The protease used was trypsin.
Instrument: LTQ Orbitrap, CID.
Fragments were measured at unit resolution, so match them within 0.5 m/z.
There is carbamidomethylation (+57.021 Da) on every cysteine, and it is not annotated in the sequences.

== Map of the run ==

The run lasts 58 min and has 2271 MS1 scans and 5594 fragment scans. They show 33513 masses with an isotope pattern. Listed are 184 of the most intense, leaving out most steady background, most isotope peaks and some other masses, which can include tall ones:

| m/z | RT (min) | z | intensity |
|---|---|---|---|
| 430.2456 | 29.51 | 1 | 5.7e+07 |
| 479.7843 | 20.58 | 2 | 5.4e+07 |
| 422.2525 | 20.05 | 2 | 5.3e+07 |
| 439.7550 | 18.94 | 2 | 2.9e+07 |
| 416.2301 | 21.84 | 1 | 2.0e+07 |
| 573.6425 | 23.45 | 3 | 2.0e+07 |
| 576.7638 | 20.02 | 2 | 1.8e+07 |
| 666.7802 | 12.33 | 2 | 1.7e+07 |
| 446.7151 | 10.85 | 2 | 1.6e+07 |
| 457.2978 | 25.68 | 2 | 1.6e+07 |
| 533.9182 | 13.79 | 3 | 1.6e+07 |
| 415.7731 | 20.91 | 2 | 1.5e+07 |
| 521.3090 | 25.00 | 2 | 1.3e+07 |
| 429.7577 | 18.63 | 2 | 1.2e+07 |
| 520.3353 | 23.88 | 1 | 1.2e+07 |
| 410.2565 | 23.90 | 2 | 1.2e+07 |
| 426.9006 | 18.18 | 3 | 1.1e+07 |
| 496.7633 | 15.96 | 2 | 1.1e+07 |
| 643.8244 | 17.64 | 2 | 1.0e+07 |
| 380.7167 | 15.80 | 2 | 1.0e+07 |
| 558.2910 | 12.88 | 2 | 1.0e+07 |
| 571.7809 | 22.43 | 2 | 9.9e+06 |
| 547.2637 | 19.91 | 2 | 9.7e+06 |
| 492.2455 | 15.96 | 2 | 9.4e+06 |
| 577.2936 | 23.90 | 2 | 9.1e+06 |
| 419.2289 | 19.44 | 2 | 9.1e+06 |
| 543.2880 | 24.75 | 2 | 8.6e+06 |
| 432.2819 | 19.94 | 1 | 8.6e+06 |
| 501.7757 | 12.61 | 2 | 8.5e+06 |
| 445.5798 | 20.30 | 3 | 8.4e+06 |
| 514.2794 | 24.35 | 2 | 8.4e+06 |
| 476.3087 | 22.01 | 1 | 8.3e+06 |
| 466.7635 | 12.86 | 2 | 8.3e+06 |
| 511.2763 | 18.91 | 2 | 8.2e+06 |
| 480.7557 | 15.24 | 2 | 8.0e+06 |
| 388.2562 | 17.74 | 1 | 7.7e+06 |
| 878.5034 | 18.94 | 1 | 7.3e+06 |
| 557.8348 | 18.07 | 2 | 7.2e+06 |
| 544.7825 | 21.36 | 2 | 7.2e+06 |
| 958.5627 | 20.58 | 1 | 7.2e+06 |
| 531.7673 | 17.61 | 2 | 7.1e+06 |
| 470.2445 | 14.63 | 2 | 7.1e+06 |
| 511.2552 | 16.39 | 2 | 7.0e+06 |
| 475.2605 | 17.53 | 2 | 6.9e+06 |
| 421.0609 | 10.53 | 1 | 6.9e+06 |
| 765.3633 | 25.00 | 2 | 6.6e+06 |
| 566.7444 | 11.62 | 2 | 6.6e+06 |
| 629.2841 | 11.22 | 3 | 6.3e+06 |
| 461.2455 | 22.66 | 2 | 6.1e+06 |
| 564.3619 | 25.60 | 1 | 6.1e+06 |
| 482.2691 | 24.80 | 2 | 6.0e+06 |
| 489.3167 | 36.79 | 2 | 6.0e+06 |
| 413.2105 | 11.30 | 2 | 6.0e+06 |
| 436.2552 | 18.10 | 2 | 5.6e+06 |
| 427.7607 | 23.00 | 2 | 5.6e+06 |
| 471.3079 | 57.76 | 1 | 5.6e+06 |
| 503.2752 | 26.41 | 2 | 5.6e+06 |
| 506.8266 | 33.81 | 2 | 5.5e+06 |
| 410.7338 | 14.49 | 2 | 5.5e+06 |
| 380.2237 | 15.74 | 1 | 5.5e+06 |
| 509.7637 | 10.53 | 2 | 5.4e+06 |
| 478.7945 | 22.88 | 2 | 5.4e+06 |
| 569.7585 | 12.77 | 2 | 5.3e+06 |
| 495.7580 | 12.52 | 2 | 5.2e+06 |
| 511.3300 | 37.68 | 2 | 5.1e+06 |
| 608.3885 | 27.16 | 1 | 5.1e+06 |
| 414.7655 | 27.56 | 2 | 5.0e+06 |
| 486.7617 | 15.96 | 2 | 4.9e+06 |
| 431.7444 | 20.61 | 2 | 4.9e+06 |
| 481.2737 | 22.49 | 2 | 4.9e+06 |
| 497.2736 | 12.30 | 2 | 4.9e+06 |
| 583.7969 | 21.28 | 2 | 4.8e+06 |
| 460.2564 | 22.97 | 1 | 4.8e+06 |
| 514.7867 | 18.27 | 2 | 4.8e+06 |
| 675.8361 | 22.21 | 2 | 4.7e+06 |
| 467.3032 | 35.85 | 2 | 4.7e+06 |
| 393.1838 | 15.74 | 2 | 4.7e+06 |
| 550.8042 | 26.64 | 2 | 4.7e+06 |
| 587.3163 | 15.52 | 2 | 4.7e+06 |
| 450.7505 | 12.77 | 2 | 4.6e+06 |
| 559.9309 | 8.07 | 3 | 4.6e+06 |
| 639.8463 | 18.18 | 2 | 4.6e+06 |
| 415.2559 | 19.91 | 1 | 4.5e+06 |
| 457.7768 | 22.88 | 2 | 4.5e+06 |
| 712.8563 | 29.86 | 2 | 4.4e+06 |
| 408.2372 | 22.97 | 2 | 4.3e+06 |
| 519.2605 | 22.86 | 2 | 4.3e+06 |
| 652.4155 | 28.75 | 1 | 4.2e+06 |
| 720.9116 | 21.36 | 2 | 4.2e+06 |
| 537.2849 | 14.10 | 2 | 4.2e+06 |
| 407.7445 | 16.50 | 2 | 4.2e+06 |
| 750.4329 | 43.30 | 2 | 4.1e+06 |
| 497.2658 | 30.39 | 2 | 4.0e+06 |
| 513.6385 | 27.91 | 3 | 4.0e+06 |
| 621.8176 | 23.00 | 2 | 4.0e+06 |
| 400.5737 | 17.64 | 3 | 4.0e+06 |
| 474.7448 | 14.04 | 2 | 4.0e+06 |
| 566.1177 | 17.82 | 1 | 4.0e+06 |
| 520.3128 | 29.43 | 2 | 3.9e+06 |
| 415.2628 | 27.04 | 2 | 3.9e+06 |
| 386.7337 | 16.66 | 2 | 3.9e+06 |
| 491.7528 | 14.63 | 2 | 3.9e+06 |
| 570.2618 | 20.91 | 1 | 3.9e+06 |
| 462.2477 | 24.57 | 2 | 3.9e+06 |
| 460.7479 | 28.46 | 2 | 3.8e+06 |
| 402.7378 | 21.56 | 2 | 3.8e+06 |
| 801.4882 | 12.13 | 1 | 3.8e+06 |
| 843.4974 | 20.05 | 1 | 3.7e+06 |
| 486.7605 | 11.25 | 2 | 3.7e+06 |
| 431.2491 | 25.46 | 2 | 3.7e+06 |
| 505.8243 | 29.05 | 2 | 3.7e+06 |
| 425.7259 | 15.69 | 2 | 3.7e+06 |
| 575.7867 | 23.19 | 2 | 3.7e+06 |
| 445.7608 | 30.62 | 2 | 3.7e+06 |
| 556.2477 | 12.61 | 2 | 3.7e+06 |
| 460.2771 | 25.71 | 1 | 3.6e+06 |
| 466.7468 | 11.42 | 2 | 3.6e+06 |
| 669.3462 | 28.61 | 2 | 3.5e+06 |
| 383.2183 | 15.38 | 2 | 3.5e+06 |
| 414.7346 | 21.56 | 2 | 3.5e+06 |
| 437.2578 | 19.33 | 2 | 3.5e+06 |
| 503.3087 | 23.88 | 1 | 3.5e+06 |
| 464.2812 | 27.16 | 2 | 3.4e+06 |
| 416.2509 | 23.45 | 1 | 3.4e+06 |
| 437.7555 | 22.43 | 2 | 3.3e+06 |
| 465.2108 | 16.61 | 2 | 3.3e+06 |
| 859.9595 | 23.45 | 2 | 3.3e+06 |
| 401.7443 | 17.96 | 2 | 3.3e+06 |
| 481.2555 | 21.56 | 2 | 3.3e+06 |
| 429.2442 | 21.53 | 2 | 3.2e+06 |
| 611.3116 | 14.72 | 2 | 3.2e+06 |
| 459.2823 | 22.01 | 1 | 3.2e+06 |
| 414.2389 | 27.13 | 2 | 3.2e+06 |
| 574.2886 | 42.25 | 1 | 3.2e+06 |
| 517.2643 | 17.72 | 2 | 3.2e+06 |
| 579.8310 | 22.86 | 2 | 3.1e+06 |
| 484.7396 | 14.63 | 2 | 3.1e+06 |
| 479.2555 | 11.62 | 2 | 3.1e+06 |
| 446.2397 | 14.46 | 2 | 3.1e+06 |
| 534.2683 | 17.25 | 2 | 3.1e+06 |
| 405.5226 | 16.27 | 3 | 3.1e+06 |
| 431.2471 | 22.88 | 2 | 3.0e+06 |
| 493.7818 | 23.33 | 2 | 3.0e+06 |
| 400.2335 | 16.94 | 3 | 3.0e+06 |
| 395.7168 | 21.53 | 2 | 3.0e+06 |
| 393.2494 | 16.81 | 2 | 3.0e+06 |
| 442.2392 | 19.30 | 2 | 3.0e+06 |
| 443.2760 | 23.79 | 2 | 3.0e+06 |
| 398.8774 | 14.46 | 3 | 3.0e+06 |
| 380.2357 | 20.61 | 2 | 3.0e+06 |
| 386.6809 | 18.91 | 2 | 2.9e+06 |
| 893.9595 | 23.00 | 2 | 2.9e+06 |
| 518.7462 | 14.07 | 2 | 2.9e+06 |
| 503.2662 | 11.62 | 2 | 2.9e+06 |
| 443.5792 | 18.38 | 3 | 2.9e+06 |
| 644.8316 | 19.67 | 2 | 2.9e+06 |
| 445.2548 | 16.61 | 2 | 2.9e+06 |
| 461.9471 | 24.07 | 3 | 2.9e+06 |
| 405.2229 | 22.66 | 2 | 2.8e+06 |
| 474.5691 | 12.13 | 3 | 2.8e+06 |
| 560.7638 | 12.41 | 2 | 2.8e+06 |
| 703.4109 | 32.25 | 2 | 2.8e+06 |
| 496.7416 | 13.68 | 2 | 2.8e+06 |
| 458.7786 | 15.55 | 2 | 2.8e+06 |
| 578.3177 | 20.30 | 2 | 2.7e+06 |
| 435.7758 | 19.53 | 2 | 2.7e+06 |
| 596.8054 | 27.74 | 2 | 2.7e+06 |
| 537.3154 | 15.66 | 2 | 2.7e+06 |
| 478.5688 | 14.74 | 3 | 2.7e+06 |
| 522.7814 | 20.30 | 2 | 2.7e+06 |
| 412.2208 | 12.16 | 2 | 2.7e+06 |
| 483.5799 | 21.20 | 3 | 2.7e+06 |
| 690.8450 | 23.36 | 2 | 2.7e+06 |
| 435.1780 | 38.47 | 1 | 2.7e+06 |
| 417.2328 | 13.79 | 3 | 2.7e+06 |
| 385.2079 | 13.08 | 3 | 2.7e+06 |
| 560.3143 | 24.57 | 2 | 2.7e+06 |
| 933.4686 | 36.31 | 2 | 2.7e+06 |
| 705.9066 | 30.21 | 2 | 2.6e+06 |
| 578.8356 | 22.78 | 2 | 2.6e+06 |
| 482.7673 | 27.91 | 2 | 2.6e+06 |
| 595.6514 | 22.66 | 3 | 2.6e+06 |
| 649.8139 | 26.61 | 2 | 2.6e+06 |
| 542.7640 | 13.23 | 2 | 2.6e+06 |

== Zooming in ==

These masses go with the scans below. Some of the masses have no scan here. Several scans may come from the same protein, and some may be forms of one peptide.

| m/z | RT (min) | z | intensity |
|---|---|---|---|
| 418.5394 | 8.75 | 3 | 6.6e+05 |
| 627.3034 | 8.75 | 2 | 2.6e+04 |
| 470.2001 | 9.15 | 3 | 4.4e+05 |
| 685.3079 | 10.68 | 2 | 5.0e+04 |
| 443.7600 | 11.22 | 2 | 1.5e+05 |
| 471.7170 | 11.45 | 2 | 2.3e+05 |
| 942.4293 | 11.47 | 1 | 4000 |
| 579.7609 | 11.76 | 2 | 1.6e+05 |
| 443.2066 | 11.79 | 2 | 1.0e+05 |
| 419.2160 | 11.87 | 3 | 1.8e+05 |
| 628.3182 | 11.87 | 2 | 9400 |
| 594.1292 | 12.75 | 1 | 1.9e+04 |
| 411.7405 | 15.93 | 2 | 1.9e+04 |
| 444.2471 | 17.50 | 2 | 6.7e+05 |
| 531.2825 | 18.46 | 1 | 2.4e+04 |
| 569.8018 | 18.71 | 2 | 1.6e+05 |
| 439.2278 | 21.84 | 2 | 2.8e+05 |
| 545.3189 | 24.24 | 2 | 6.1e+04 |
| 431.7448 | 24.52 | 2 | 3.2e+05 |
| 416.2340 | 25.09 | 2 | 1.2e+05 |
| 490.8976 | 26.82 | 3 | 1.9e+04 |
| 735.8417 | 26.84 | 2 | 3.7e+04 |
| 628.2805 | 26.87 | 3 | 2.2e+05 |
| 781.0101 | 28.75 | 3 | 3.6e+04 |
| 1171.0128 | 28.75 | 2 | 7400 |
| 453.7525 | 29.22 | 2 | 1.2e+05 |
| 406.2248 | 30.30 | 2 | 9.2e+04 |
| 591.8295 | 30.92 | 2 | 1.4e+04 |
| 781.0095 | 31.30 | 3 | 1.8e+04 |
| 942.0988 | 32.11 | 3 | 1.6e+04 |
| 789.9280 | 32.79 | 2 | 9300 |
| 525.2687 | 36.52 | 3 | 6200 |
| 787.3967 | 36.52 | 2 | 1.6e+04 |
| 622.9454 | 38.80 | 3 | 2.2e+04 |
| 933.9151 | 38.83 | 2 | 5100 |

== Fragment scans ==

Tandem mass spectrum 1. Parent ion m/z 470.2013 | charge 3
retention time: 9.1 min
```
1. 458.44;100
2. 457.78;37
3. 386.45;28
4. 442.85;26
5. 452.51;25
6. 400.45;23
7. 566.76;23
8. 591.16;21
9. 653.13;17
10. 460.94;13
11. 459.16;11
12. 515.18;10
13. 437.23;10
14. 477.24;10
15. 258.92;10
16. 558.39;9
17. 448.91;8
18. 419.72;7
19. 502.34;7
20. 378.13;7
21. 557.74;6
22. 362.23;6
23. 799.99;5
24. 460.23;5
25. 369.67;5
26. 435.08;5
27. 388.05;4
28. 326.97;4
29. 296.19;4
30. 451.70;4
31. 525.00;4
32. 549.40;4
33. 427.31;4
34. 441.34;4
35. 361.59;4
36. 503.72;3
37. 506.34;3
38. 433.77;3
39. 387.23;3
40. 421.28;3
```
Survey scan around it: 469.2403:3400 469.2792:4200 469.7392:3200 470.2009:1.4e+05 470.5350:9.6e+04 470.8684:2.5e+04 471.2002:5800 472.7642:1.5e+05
Annotation:
457.78,b7-H2O^2
566.76,y10^2
591.16,y6
653.13,b5-H2O
459.16,y5-H2O
515.18,b8-H2O^2 or a4
477.24,y5
502.34,y9^2
362.23,y4
369.67,y7^2
388.05,b3-H2O
296.19,y6^2
433.77,y8^2
Best match: EM[Oxidation]EHQFNDSGAK
Match confidence: near certain, 99%
Other possibilities: none

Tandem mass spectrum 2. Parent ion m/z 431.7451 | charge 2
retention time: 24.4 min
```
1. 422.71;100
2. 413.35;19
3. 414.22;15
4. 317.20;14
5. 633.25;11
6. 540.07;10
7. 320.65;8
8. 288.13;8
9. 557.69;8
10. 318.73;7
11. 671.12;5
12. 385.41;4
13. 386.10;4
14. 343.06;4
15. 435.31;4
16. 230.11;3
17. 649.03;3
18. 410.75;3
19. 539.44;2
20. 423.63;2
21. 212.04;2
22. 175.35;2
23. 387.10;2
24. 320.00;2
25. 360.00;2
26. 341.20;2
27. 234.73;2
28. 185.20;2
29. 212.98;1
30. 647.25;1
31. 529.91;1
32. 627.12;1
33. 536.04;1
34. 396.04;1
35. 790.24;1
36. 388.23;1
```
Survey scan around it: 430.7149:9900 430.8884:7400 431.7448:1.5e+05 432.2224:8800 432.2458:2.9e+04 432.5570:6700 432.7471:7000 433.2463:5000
Annotation:
422.71,precursor-H2O^2
317.20,y5^2
633.25,y5
288.13,y2
435.31,y3
230.11,b2
212.04,b2-H2O
175.35,y1
Best match: QTPTFLR
Match confidence: very likely, 85%
Other possibilities: none

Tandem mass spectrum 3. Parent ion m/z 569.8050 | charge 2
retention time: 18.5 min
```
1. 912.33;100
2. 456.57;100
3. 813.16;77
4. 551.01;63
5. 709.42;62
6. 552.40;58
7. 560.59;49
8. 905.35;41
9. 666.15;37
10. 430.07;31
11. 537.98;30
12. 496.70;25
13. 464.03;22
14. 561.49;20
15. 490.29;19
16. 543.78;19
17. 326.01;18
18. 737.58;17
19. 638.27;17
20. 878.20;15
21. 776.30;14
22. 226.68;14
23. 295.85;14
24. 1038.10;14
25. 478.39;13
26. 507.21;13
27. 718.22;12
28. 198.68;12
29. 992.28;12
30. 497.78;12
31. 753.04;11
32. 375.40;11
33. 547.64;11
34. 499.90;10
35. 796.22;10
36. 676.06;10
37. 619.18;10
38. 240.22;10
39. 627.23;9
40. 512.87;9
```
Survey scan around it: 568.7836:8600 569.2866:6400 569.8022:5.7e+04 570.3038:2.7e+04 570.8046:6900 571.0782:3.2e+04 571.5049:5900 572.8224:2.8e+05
Annotation:
912.33,y8
456.57,y8^2
813.16,y7
560.59,precursor-H2O^2
666.15,y6
537.98,y5
326.01,b3
878.20,b7
992.28,b9
Best match: LIVM[Oxidation]QYNGGK
Match confidence: near certain, 99%
Other possibilities: none

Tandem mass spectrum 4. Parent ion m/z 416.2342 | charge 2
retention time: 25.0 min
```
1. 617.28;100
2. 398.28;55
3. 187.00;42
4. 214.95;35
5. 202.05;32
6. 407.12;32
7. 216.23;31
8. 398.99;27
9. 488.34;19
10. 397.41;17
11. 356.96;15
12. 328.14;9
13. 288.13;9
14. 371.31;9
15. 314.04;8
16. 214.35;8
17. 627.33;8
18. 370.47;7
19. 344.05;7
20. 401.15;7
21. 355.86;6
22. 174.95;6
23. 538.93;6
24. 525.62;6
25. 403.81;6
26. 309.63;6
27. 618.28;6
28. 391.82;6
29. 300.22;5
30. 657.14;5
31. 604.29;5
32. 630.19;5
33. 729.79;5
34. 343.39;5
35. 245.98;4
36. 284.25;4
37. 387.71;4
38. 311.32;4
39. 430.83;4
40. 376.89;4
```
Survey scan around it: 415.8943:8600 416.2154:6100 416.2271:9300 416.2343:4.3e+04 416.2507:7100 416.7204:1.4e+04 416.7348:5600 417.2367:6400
Annotation:
617.28,y5
187.00,a2
214.95,b2
407.12,precursor-H2O^2
488.34,y4
288.13,y2
344.05,b3
401.15,y3
174.95,y1
618.28,y5 iso1
657.14,b6
Best match: DVESIIR
Match confidence: likely, 75%
Other possibilities: none

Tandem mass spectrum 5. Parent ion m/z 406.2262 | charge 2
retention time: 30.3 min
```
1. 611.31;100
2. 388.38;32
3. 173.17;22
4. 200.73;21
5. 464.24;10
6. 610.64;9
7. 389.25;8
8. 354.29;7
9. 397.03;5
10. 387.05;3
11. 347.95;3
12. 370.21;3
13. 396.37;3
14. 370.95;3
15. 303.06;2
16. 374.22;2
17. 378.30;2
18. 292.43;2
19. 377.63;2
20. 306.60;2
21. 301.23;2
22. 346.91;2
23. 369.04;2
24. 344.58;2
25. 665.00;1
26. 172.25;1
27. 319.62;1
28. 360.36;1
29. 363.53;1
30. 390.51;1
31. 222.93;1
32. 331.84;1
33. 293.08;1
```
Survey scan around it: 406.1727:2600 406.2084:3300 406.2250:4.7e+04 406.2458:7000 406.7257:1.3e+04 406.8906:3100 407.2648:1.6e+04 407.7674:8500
Annotation:
611.31,y5
173.17,a2
200.73,b2
464.24,y4
397.03,precursor-H2O^2
387.05,b4-H2O
347.95,b3
Best match: SLFGM[Oxidation]IK
Match confidence: likely, 80%
Other possibilities: none

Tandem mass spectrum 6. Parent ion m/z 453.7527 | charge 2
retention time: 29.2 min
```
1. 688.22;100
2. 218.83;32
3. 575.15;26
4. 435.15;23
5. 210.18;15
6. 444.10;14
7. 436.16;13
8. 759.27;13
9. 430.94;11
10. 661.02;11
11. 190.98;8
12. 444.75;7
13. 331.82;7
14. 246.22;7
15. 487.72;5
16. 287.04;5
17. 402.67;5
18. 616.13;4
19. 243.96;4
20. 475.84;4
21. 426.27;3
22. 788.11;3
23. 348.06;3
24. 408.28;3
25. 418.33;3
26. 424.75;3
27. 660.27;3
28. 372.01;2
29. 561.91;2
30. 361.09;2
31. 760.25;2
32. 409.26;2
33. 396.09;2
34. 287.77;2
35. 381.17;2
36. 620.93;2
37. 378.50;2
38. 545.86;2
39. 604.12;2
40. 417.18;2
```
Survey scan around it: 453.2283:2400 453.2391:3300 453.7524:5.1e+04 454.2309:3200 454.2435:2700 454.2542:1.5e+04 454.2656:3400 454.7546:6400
Annotation:
688.22,y6
218.83,b2
575.15,y5
759.27,y7
430.94,b4
661.02,b6
190.98,a2
331.82,b3
475.84,y4
361.09,y3
Best match: FALVDDVK
Match confidence: near certain, 99%
Other possibilities: none

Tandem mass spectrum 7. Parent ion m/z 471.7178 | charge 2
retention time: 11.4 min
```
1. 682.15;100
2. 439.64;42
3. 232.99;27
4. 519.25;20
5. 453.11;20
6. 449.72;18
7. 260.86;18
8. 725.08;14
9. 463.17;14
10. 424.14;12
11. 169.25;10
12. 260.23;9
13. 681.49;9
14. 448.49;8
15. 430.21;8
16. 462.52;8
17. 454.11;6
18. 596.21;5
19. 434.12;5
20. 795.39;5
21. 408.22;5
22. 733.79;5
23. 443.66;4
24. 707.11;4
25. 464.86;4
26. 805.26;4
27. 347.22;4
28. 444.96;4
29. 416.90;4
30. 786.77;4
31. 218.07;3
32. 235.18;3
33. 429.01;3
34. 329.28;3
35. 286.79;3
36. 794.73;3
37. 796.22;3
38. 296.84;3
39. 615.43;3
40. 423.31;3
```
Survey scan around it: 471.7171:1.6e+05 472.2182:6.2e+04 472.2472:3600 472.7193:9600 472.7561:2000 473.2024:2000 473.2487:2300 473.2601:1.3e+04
Annotation:
682.15,y6
232.99,a2
519.25,y5
453.11,a4
260.86,b2
725.08,b6
424.14,b3
260.23,y5^2
596.21,b5
795.39,y7
707.11,b6-H2O
347.22,y3
218.07,y2
329.28,y3-H2O
Best match: M[Oxidation]IYGDEAK
Match confidence: near certain, 99%
Other possibilities: none

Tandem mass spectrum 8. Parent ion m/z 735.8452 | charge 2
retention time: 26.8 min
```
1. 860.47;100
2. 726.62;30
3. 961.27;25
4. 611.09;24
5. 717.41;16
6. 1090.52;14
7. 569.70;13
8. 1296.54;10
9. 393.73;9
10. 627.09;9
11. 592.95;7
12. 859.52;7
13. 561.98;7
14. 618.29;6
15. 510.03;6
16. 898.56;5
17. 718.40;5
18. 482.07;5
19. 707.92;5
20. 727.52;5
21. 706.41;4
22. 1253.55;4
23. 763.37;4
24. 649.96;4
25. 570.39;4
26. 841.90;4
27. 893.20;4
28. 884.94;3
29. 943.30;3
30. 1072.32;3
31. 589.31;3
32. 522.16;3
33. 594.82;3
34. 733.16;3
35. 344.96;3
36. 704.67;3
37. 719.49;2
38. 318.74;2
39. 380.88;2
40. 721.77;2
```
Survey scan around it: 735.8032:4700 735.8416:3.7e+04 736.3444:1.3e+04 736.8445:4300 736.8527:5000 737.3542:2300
Annotation:
860.47,y8
726.62,precursor-H2O^2
961.27,y9
611.09,b5
1090.52,y10
1296.54,b12
627.09,y11^2
510.03,b4
482.07,a4
706.41,y6
1253.55,y11
763.37,y7
380.88,b3
Best match: GCYETPGGTIM[Oxidation]LR
Match confidence: near certain, 99%
Other possibilities: none

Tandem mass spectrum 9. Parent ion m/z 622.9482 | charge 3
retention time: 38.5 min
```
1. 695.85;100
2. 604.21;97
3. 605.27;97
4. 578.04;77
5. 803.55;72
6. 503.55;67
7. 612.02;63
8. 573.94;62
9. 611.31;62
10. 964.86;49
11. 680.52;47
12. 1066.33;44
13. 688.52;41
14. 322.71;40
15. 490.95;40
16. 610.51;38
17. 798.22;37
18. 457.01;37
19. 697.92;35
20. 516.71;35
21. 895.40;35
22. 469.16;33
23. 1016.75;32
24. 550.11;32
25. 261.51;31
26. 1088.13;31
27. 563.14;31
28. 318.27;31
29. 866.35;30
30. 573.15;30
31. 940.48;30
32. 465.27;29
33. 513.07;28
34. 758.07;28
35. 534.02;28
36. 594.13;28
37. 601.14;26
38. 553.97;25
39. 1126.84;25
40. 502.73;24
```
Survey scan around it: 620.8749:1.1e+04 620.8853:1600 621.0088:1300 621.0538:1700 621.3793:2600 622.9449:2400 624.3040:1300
Annotation:
605.27,y11^2
1066.33,y9
469.16,y8^2
866.35,y7
534.02,y9^2
Best match: NNMVEAAAEASEELM[Oxidation]NK
Match confidence: very likely, 90%
Other possibilities: none

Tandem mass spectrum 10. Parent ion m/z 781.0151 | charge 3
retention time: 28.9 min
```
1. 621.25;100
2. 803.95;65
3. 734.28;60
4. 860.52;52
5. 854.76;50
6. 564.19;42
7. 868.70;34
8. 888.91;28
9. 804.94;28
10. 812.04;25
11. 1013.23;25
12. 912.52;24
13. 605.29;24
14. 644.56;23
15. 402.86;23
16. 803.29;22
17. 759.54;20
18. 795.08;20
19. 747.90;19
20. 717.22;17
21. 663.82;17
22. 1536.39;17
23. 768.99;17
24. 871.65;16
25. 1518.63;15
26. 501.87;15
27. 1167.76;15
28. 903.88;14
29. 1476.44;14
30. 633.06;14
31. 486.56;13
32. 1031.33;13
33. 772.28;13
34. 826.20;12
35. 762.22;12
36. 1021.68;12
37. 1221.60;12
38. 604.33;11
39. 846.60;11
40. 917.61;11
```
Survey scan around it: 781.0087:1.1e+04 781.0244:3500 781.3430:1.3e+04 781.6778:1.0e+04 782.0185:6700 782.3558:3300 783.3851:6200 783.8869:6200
Annotation:
621.25,y5
803.95,b16^2
734.28,y6
860.52,b17^2
854.76,y16^2
564.19,y4
1013.23,y19^2
912.52,y17^2
717.22,y6-NH3
768.99,b15^2 or y14-H2O^2
903.88,y17-NH3^2 or y17-H2O^2
633.06,b6
826.20,y15^2
Best match: SDIMADGPSTDM[Oxidation]GELALGQNM[Oxidation]R
Match confidence: very likely, 90%
Other possibilities: none

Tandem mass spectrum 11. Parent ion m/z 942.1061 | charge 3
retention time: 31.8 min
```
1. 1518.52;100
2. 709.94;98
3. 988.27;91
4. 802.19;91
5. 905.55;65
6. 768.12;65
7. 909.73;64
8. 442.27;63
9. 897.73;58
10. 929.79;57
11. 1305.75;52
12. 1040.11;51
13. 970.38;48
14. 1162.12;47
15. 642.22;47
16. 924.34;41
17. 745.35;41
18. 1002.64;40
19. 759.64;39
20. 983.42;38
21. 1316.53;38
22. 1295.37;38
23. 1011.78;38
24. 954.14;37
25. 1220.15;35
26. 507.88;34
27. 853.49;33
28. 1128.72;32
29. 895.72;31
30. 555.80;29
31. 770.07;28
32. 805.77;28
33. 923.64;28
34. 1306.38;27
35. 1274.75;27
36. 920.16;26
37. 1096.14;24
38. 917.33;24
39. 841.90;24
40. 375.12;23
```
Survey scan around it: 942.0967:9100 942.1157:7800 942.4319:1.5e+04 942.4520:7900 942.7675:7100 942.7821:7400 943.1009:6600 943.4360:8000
Annotation:
1518.52,y14
988.27,y9
802.19,y7
909.73,b18-H2O^2
1040.11,b21^2
745.35,y6
759.64,y14^2 or b15^2
1316.53,b26-H2O^2
1011.78,b20^2
954.14,b19^2
1306.38,y12 or b13
1274.75,b25^2
917.33,y8
Best match: NMITGAAQM[Dioxidation]DGAILVCSAADGPM[Oxidation]PQTR
Match confidence: long shot, 25%
Other possibilities: NM[Dioxidation]ITGAAQMDGAILVCSAADGPM[Oxidation]PQTR (long shot, 10%)
These differ only in where the modification sits.

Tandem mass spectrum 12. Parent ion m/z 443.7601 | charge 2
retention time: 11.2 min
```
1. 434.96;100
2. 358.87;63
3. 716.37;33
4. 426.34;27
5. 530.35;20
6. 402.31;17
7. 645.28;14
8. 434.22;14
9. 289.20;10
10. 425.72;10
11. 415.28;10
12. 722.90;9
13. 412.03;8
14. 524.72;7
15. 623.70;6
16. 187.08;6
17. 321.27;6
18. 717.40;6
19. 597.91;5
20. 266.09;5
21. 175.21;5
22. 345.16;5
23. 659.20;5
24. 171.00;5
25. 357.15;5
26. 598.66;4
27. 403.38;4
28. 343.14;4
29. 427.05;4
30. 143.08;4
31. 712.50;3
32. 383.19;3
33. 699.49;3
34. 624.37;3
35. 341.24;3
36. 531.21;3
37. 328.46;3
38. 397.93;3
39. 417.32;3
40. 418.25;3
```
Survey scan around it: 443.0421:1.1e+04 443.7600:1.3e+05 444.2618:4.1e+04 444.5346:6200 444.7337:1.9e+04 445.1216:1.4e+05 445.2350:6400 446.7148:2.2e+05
Annotation:
434.96,precursor-H2O^2
358.87,y6^2
716.37,y6
530.35,y4
402.31,y3
289.20,y2
415.28,y7^2
717.40,y6 iso1
175.21,y1
171.00,b2
357.15,b4
403.38,y3 iso1
143.08,a2
712.50,b7
531.21,y4 iso1
Best match: GLGEKINR
Match confidence: near certain, 99%
Other possibilities: none

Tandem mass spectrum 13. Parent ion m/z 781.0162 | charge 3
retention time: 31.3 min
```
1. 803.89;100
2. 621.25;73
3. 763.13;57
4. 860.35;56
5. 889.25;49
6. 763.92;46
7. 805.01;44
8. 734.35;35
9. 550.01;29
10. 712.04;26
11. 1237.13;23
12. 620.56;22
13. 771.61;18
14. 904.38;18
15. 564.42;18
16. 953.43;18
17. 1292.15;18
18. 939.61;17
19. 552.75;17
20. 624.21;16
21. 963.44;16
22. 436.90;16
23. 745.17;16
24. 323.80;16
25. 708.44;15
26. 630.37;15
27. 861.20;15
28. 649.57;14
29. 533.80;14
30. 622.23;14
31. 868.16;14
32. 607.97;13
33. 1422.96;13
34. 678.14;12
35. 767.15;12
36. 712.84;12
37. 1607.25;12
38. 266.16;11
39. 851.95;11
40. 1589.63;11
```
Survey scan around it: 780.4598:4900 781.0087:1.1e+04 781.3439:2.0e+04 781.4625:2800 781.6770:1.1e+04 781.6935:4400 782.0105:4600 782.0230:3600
The same precursor as scan 10, but 2 min later. A modification may sit on another residue here, which would move the fragments between the two sites. The peaks in common include scan 10's b16^2, y4, y5 and y6.
Annotation:
803.89,b16^2
621.25,y5
889.25,b18^2
734.35,y6
904.38,y17^2
564.42,y4
953.43,b19^2
552.75,y10^2
963.44,a10
622.23,y5 iso1
851.95,b17-H2O^2
1589.63,b16-H2O
Best match: SDIM[Oxidation]ADGPSTDMGELALGQNM[Oxidation]R
Match confidence: very likely, 85%
Other possibilities: none

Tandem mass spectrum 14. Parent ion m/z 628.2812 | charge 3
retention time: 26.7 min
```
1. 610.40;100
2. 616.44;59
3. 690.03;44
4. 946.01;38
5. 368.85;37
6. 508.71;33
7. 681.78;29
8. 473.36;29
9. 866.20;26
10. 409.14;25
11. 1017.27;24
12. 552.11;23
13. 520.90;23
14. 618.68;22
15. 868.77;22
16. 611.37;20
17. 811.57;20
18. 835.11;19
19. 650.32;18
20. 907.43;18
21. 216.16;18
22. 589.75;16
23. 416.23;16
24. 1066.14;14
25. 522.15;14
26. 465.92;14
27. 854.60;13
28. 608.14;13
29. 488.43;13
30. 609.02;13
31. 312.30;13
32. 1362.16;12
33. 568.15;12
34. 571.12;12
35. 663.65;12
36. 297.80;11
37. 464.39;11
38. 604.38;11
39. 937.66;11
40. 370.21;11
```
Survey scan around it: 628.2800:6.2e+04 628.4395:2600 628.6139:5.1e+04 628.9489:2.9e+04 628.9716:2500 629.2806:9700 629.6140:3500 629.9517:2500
Annotation:
946.01,b9
681.78,b13^2
473.36,b9^2
866.20,y7
409.14,b8^2
1017.27,b10
520.90,y4
868.77,b16^2
811.57,b15^2
650.32,y5
1066.14,y9
608.14,b12-H2O^2
1362.16,b13
464.39,b9-H2O^2
Best match: NNM[Oxidation]VEAAAEASEELM[Oxidation]NK
Match confidence: very likely, 90%
Other possibilities: none

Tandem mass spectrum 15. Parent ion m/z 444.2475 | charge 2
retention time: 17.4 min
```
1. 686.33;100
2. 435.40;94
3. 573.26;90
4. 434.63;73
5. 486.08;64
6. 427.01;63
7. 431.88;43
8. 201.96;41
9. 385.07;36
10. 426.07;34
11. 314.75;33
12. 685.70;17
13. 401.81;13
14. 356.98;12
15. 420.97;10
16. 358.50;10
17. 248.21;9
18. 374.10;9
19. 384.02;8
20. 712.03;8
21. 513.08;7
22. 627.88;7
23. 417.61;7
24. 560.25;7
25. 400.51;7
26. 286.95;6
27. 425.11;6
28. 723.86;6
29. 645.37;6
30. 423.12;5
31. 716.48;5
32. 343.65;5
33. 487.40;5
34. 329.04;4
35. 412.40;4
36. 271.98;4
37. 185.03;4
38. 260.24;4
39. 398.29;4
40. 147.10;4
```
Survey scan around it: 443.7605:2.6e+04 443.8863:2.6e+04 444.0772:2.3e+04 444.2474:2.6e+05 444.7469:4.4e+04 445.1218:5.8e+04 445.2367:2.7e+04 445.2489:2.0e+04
Annotation:
686.33,y6
435.40,precursor-H2O^2
486.08,b5
201.96,b2
384.02,y3-H2O
513.08,y5-NH3
343.65,y6^2
185.03,b2-NH3
Best match: SNRGANLR
Match confidence: long shot, 30%
Other possibilities: none

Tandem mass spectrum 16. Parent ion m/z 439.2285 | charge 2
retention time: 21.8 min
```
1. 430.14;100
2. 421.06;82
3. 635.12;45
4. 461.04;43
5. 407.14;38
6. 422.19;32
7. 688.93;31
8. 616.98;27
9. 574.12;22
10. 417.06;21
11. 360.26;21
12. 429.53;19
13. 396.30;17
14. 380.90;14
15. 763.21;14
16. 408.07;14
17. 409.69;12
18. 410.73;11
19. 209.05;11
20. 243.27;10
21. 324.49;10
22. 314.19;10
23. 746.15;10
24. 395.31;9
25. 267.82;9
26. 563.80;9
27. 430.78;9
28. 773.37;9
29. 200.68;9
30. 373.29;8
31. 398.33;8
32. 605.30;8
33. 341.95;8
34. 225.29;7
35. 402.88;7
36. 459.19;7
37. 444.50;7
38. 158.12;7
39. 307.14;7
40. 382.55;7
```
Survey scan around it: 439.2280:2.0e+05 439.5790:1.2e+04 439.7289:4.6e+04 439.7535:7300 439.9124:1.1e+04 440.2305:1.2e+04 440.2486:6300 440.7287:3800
Annotation:
430.14,precursor-H2O^2
635.12,y6
461.04,b4
574.12,b5
417.06,y4
763.21,y7
746.15,b7
382.55,y7^2
Best match: NKAM[Oxidation]LDGL
Match confidence: near certain, 99%
Other possibilities: none

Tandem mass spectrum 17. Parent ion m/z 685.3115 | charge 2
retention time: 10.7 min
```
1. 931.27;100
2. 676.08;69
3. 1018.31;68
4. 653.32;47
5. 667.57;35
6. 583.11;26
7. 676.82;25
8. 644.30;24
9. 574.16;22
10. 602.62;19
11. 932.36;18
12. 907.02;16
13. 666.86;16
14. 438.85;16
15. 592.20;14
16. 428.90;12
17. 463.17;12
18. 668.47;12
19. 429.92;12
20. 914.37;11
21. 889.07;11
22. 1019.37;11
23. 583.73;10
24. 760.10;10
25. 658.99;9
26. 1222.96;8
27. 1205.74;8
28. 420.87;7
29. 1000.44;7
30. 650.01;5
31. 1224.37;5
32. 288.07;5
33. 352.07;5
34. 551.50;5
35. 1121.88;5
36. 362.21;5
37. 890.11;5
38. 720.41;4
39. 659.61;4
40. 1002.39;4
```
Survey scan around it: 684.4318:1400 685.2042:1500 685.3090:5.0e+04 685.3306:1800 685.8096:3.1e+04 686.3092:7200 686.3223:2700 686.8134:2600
Annotation:
931.27,y8
676.08,precursor-H2O^2
583.11,y10^2
574.16,y5-H2O or y10-H2O^2
602.62,y11-H2O^2
932.36,y8 iso1
907.02,b8
438.85,b4
592.20,y5
463.17,y4
914.37,y8-NH3
889.07,b8-H2O
760.10,b7-H2O
420.87,b4-H2O
650.01,b6
362.21,y3
720.41,y6
1002.39,y9
Best match: FGM[Dioxidation]APNQETNTK
Match confidence: very likely, 90%
Other possibilities: none

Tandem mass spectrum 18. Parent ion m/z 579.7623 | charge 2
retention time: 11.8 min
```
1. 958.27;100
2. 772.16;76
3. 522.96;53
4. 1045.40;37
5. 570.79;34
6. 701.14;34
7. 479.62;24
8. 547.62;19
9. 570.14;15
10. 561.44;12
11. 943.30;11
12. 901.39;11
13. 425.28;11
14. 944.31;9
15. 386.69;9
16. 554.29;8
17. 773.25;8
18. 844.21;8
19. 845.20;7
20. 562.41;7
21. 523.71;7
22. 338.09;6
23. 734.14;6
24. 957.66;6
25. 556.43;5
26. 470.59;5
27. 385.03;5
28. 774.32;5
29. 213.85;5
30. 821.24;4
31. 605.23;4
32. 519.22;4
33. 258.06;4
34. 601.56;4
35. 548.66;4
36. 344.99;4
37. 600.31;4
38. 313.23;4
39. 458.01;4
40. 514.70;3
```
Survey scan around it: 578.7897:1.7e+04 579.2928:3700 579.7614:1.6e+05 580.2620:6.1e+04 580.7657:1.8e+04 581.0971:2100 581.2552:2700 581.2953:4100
Annotation:
958.27,y8
772.16,y6
522.96,y9^2
1045.40,y9
570.79,precursor-H2O^2
701.14,y5
479.62,y8^2
901.39,y7
386.69,y6^2
773.25,y6 iso1
338.09,y2
821.24,b8
258.06,b3
458.01,b5
Best match: ISGEAM[Dioxidation]EAYR
Match confidence: likely, 65%
Other possibilities: none

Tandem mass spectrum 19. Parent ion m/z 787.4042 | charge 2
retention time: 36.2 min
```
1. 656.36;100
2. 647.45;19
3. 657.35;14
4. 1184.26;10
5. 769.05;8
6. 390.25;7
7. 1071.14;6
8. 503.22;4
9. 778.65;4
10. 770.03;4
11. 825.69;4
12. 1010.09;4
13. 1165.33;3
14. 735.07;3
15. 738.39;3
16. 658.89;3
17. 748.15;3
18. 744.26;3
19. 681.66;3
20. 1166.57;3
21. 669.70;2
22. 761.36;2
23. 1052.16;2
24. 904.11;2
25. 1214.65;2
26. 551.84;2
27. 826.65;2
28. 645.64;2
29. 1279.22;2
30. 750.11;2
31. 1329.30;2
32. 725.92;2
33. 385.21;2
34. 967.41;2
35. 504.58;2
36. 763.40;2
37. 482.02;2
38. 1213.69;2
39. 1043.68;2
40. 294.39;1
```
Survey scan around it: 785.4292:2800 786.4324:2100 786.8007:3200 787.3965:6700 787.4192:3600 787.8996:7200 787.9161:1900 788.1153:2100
Annotation:
656.36,y13^2
647.45,y13-H2O^2 or b6
1184.26,b11
390.25,y4
503.22,y5
748.15,b7
1214.65,y12
Best match: DFPGDDTPIIIGSAR
Match confidence: very likely, 90%
Other possibilities: none

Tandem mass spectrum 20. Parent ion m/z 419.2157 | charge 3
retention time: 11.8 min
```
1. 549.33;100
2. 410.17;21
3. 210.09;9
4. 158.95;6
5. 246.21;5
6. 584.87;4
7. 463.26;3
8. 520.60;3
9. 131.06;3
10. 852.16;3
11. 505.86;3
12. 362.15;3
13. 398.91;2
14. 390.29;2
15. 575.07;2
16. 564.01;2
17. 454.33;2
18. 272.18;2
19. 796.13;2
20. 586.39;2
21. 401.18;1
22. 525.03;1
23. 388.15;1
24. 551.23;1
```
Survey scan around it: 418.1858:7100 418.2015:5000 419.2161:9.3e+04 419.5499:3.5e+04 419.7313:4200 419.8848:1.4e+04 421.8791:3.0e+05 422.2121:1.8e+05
Annotation:
549.33,y10^2
158.95,b2
246.21,y2
584.87,y11^2
463.26,y8^2
520.60,y9^2
131.06,a2
505.86,b10^2
398.91,y7^2
Best match: SAGN[Deamidated]EPIPKDAR
Match confidence: very likely, 95%
Other possibilities: none

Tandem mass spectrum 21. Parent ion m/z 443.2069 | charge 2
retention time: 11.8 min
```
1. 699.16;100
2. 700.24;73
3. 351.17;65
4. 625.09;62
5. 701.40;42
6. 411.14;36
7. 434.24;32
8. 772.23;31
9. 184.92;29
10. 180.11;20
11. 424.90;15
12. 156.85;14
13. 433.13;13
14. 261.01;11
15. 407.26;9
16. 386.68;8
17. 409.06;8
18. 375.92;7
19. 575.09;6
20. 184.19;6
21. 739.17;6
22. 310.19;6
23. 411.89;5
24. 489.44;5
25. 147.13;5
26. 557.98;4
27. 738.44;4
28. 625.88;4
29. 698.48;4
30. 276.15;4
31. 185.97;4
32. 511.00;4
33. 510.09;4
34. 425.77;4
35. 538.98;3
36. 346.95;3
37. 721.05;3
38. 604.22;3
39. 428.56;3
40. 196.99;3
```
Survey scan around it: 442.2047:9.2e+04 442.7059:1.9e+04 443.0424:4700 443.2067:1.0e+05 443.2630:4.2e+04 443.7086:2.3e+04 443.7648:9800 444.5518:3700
Annotation:
625.09,y5
434.24,precursor-H2O^2
772.23,y6
261.01,b2
386.68,y6^2
375.92,b3
739.17,b6
147.13,y1
276.15,y2
510.09,y4
538.98,b4
346.95,y3
721.05,b6-H2O
Best match: LM[Oxidation]DYAEK
Match confidence: near certain, 99%
Other possibilities: none

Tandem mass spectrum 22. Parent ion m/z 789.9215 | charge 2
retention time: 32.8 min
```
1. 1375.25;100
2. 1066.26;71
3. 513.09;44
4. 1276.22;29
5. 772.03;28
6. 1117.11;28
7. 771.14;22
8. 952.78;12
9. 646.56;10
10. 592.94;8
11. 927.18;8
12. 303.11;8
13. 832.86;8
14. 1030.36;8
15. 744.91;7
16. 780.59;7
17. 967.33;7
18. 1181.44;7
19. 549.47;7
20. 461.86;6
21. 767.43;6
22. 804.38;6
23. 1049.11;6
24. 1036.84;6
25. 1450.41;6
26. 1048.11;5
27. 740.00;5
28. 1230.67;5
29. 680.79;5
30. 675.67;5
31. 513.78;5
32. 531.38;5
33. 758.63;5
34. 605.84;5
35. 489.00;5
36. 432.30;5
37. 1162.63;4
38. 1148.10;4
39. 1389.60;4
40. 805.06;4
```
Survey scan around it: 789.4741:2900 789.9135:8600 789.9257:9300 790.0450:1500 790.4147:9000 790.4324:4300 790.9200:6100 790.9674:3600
Annotation:
1375.25,b12
1066.26,b9
513.09,y5
1276.22,b11
1117.11,y10
303.11,y3
1030.36,y9
780.59,precursor-H2O^2
461.86,b4
1049.11,b9-NH3
1048.11,b9-H2O
Best match: GYQISQM[Oxidation]ELPIVGK
Match confidence: very likely, 90%
Other possibilities: none

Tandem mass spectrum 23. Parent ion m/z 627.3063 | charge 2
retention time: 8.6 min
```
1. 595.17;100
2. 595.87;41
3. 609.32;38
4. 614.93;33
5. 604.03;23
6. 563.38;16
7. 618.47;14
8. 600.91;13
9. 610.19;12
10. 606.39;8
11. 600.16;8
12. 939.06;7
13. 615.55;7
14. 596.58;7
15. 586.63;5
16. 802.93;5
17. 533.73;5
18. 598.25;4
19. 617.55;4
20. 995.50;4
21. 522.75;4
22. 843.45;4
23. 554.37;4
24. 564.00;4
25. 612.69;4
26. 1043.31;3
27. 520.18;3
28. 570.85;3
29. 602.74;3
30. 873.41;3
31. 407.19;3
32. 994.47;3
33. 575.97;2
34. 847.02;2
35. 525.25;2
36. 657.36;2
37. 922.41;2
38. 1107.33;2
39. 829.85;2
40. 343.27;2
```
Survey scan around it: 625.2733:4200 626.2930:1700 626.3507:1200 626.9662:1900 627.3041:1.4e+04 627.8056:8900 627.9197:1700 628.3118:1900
Annotation:
618.47,precursor-H2O^2
407.19,y3
994.47,b8
922.41,y7-NH3
1107.33,b9
Best match: SQVNM[Oxidation]RDM[Oxidation]LK
Match confidence: very likely, 90%
Other possibilities: none

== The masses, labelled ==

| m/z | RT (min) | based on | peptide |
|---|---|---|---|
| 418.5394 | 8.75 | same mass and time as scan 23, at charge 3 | SQVNM[Oxidation]RDM[Oxidation]LK |
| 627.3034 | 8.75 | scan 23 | SQVNM[Oxidation]RDM[Oxidation]LK |
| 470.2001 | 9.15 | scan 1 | EM[Oxidation]EHQFNDSGAK |
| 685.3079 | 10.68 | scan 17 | FGM[Dioxidation]APNQETNTK |
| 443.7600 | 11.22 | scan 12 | GLGEKINR |
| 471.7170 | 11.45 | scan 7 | M[Oxidation]IYGDEAK |
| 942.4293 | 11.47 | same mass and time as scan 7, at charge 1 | M[Oxidation]IYGDEAK |
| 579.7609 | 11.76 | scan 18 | ISGEAM[Dioxidation]EAYR (uncertain) |
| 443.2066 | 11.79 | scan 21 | LM[Oxidation]DYAEK |
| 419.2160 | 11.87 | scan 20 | SAGN[Deamidated]EPIPKDAR |
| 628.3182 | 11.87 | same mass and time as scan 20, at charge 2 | SAGN[Deamidated]EPIPKDAR |
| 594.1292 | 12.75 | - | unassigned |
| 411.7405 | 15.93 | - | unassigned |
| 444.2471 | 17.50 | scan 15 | SNRGANLR (only a guess) |
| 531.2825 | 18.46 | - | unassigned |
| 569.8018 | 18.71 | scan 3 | LIVM[Oxidation]QYNGGK |
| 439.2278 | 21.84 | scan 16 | NKAM[Oxidation]LDGL |
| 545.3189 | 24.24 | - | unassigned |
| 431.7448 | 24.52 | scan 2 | QTPTFLR |
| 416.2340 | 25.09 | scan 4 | DVESIIR (uncertain) |
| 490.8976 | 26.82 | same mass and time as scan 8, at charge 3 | GCYETPGGTIM[Oxidation]LR |
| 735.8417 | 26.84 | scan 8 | GCYETPGGTIM[Oxidation]LR |
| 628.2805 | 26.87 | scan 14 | NNM[Oxidation]VEAAAEASEELM[Oxidation]NK |
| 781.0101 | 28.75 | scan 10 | SDIMADGPSTDM[Oxidation]GELALGQNM[Oxidation]R |
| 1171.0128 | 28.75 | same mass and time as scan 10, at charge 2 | SDIMADGPSTDM[Oxidation]GELALGQNM[Oxidation]R |
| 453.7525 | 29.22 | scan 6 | FALVDDVK |
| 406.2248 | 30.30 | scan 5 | SLFGM[Oxidation]IK (uncertain) |
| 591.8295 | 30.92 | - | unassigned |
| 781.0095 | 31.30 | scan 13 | SDIM[Oxidation]ADGPSTDMGELALGQNM[Oxidation]R |
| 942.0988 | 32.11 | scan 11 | NMITGAAQM[Dioxidation]DGAILVCSAADGPM[Oxidation]PQTR (only a guess) |
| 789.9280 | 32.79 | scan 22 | GYQISQM[Oxidation]ELPIVGK |
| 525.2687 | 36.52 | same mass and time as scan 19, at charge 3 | DFPGDDTPIIIGSAR |
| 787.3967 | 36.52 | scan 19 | DFPGDDTPIIIGSAR |
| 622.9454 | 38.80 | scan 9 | NNMVEAAAEASEELM[Oxidation]NK |
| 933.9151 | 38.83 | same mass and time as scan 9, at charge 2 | NNMVEAAAEASEELM[Oxidation]NK |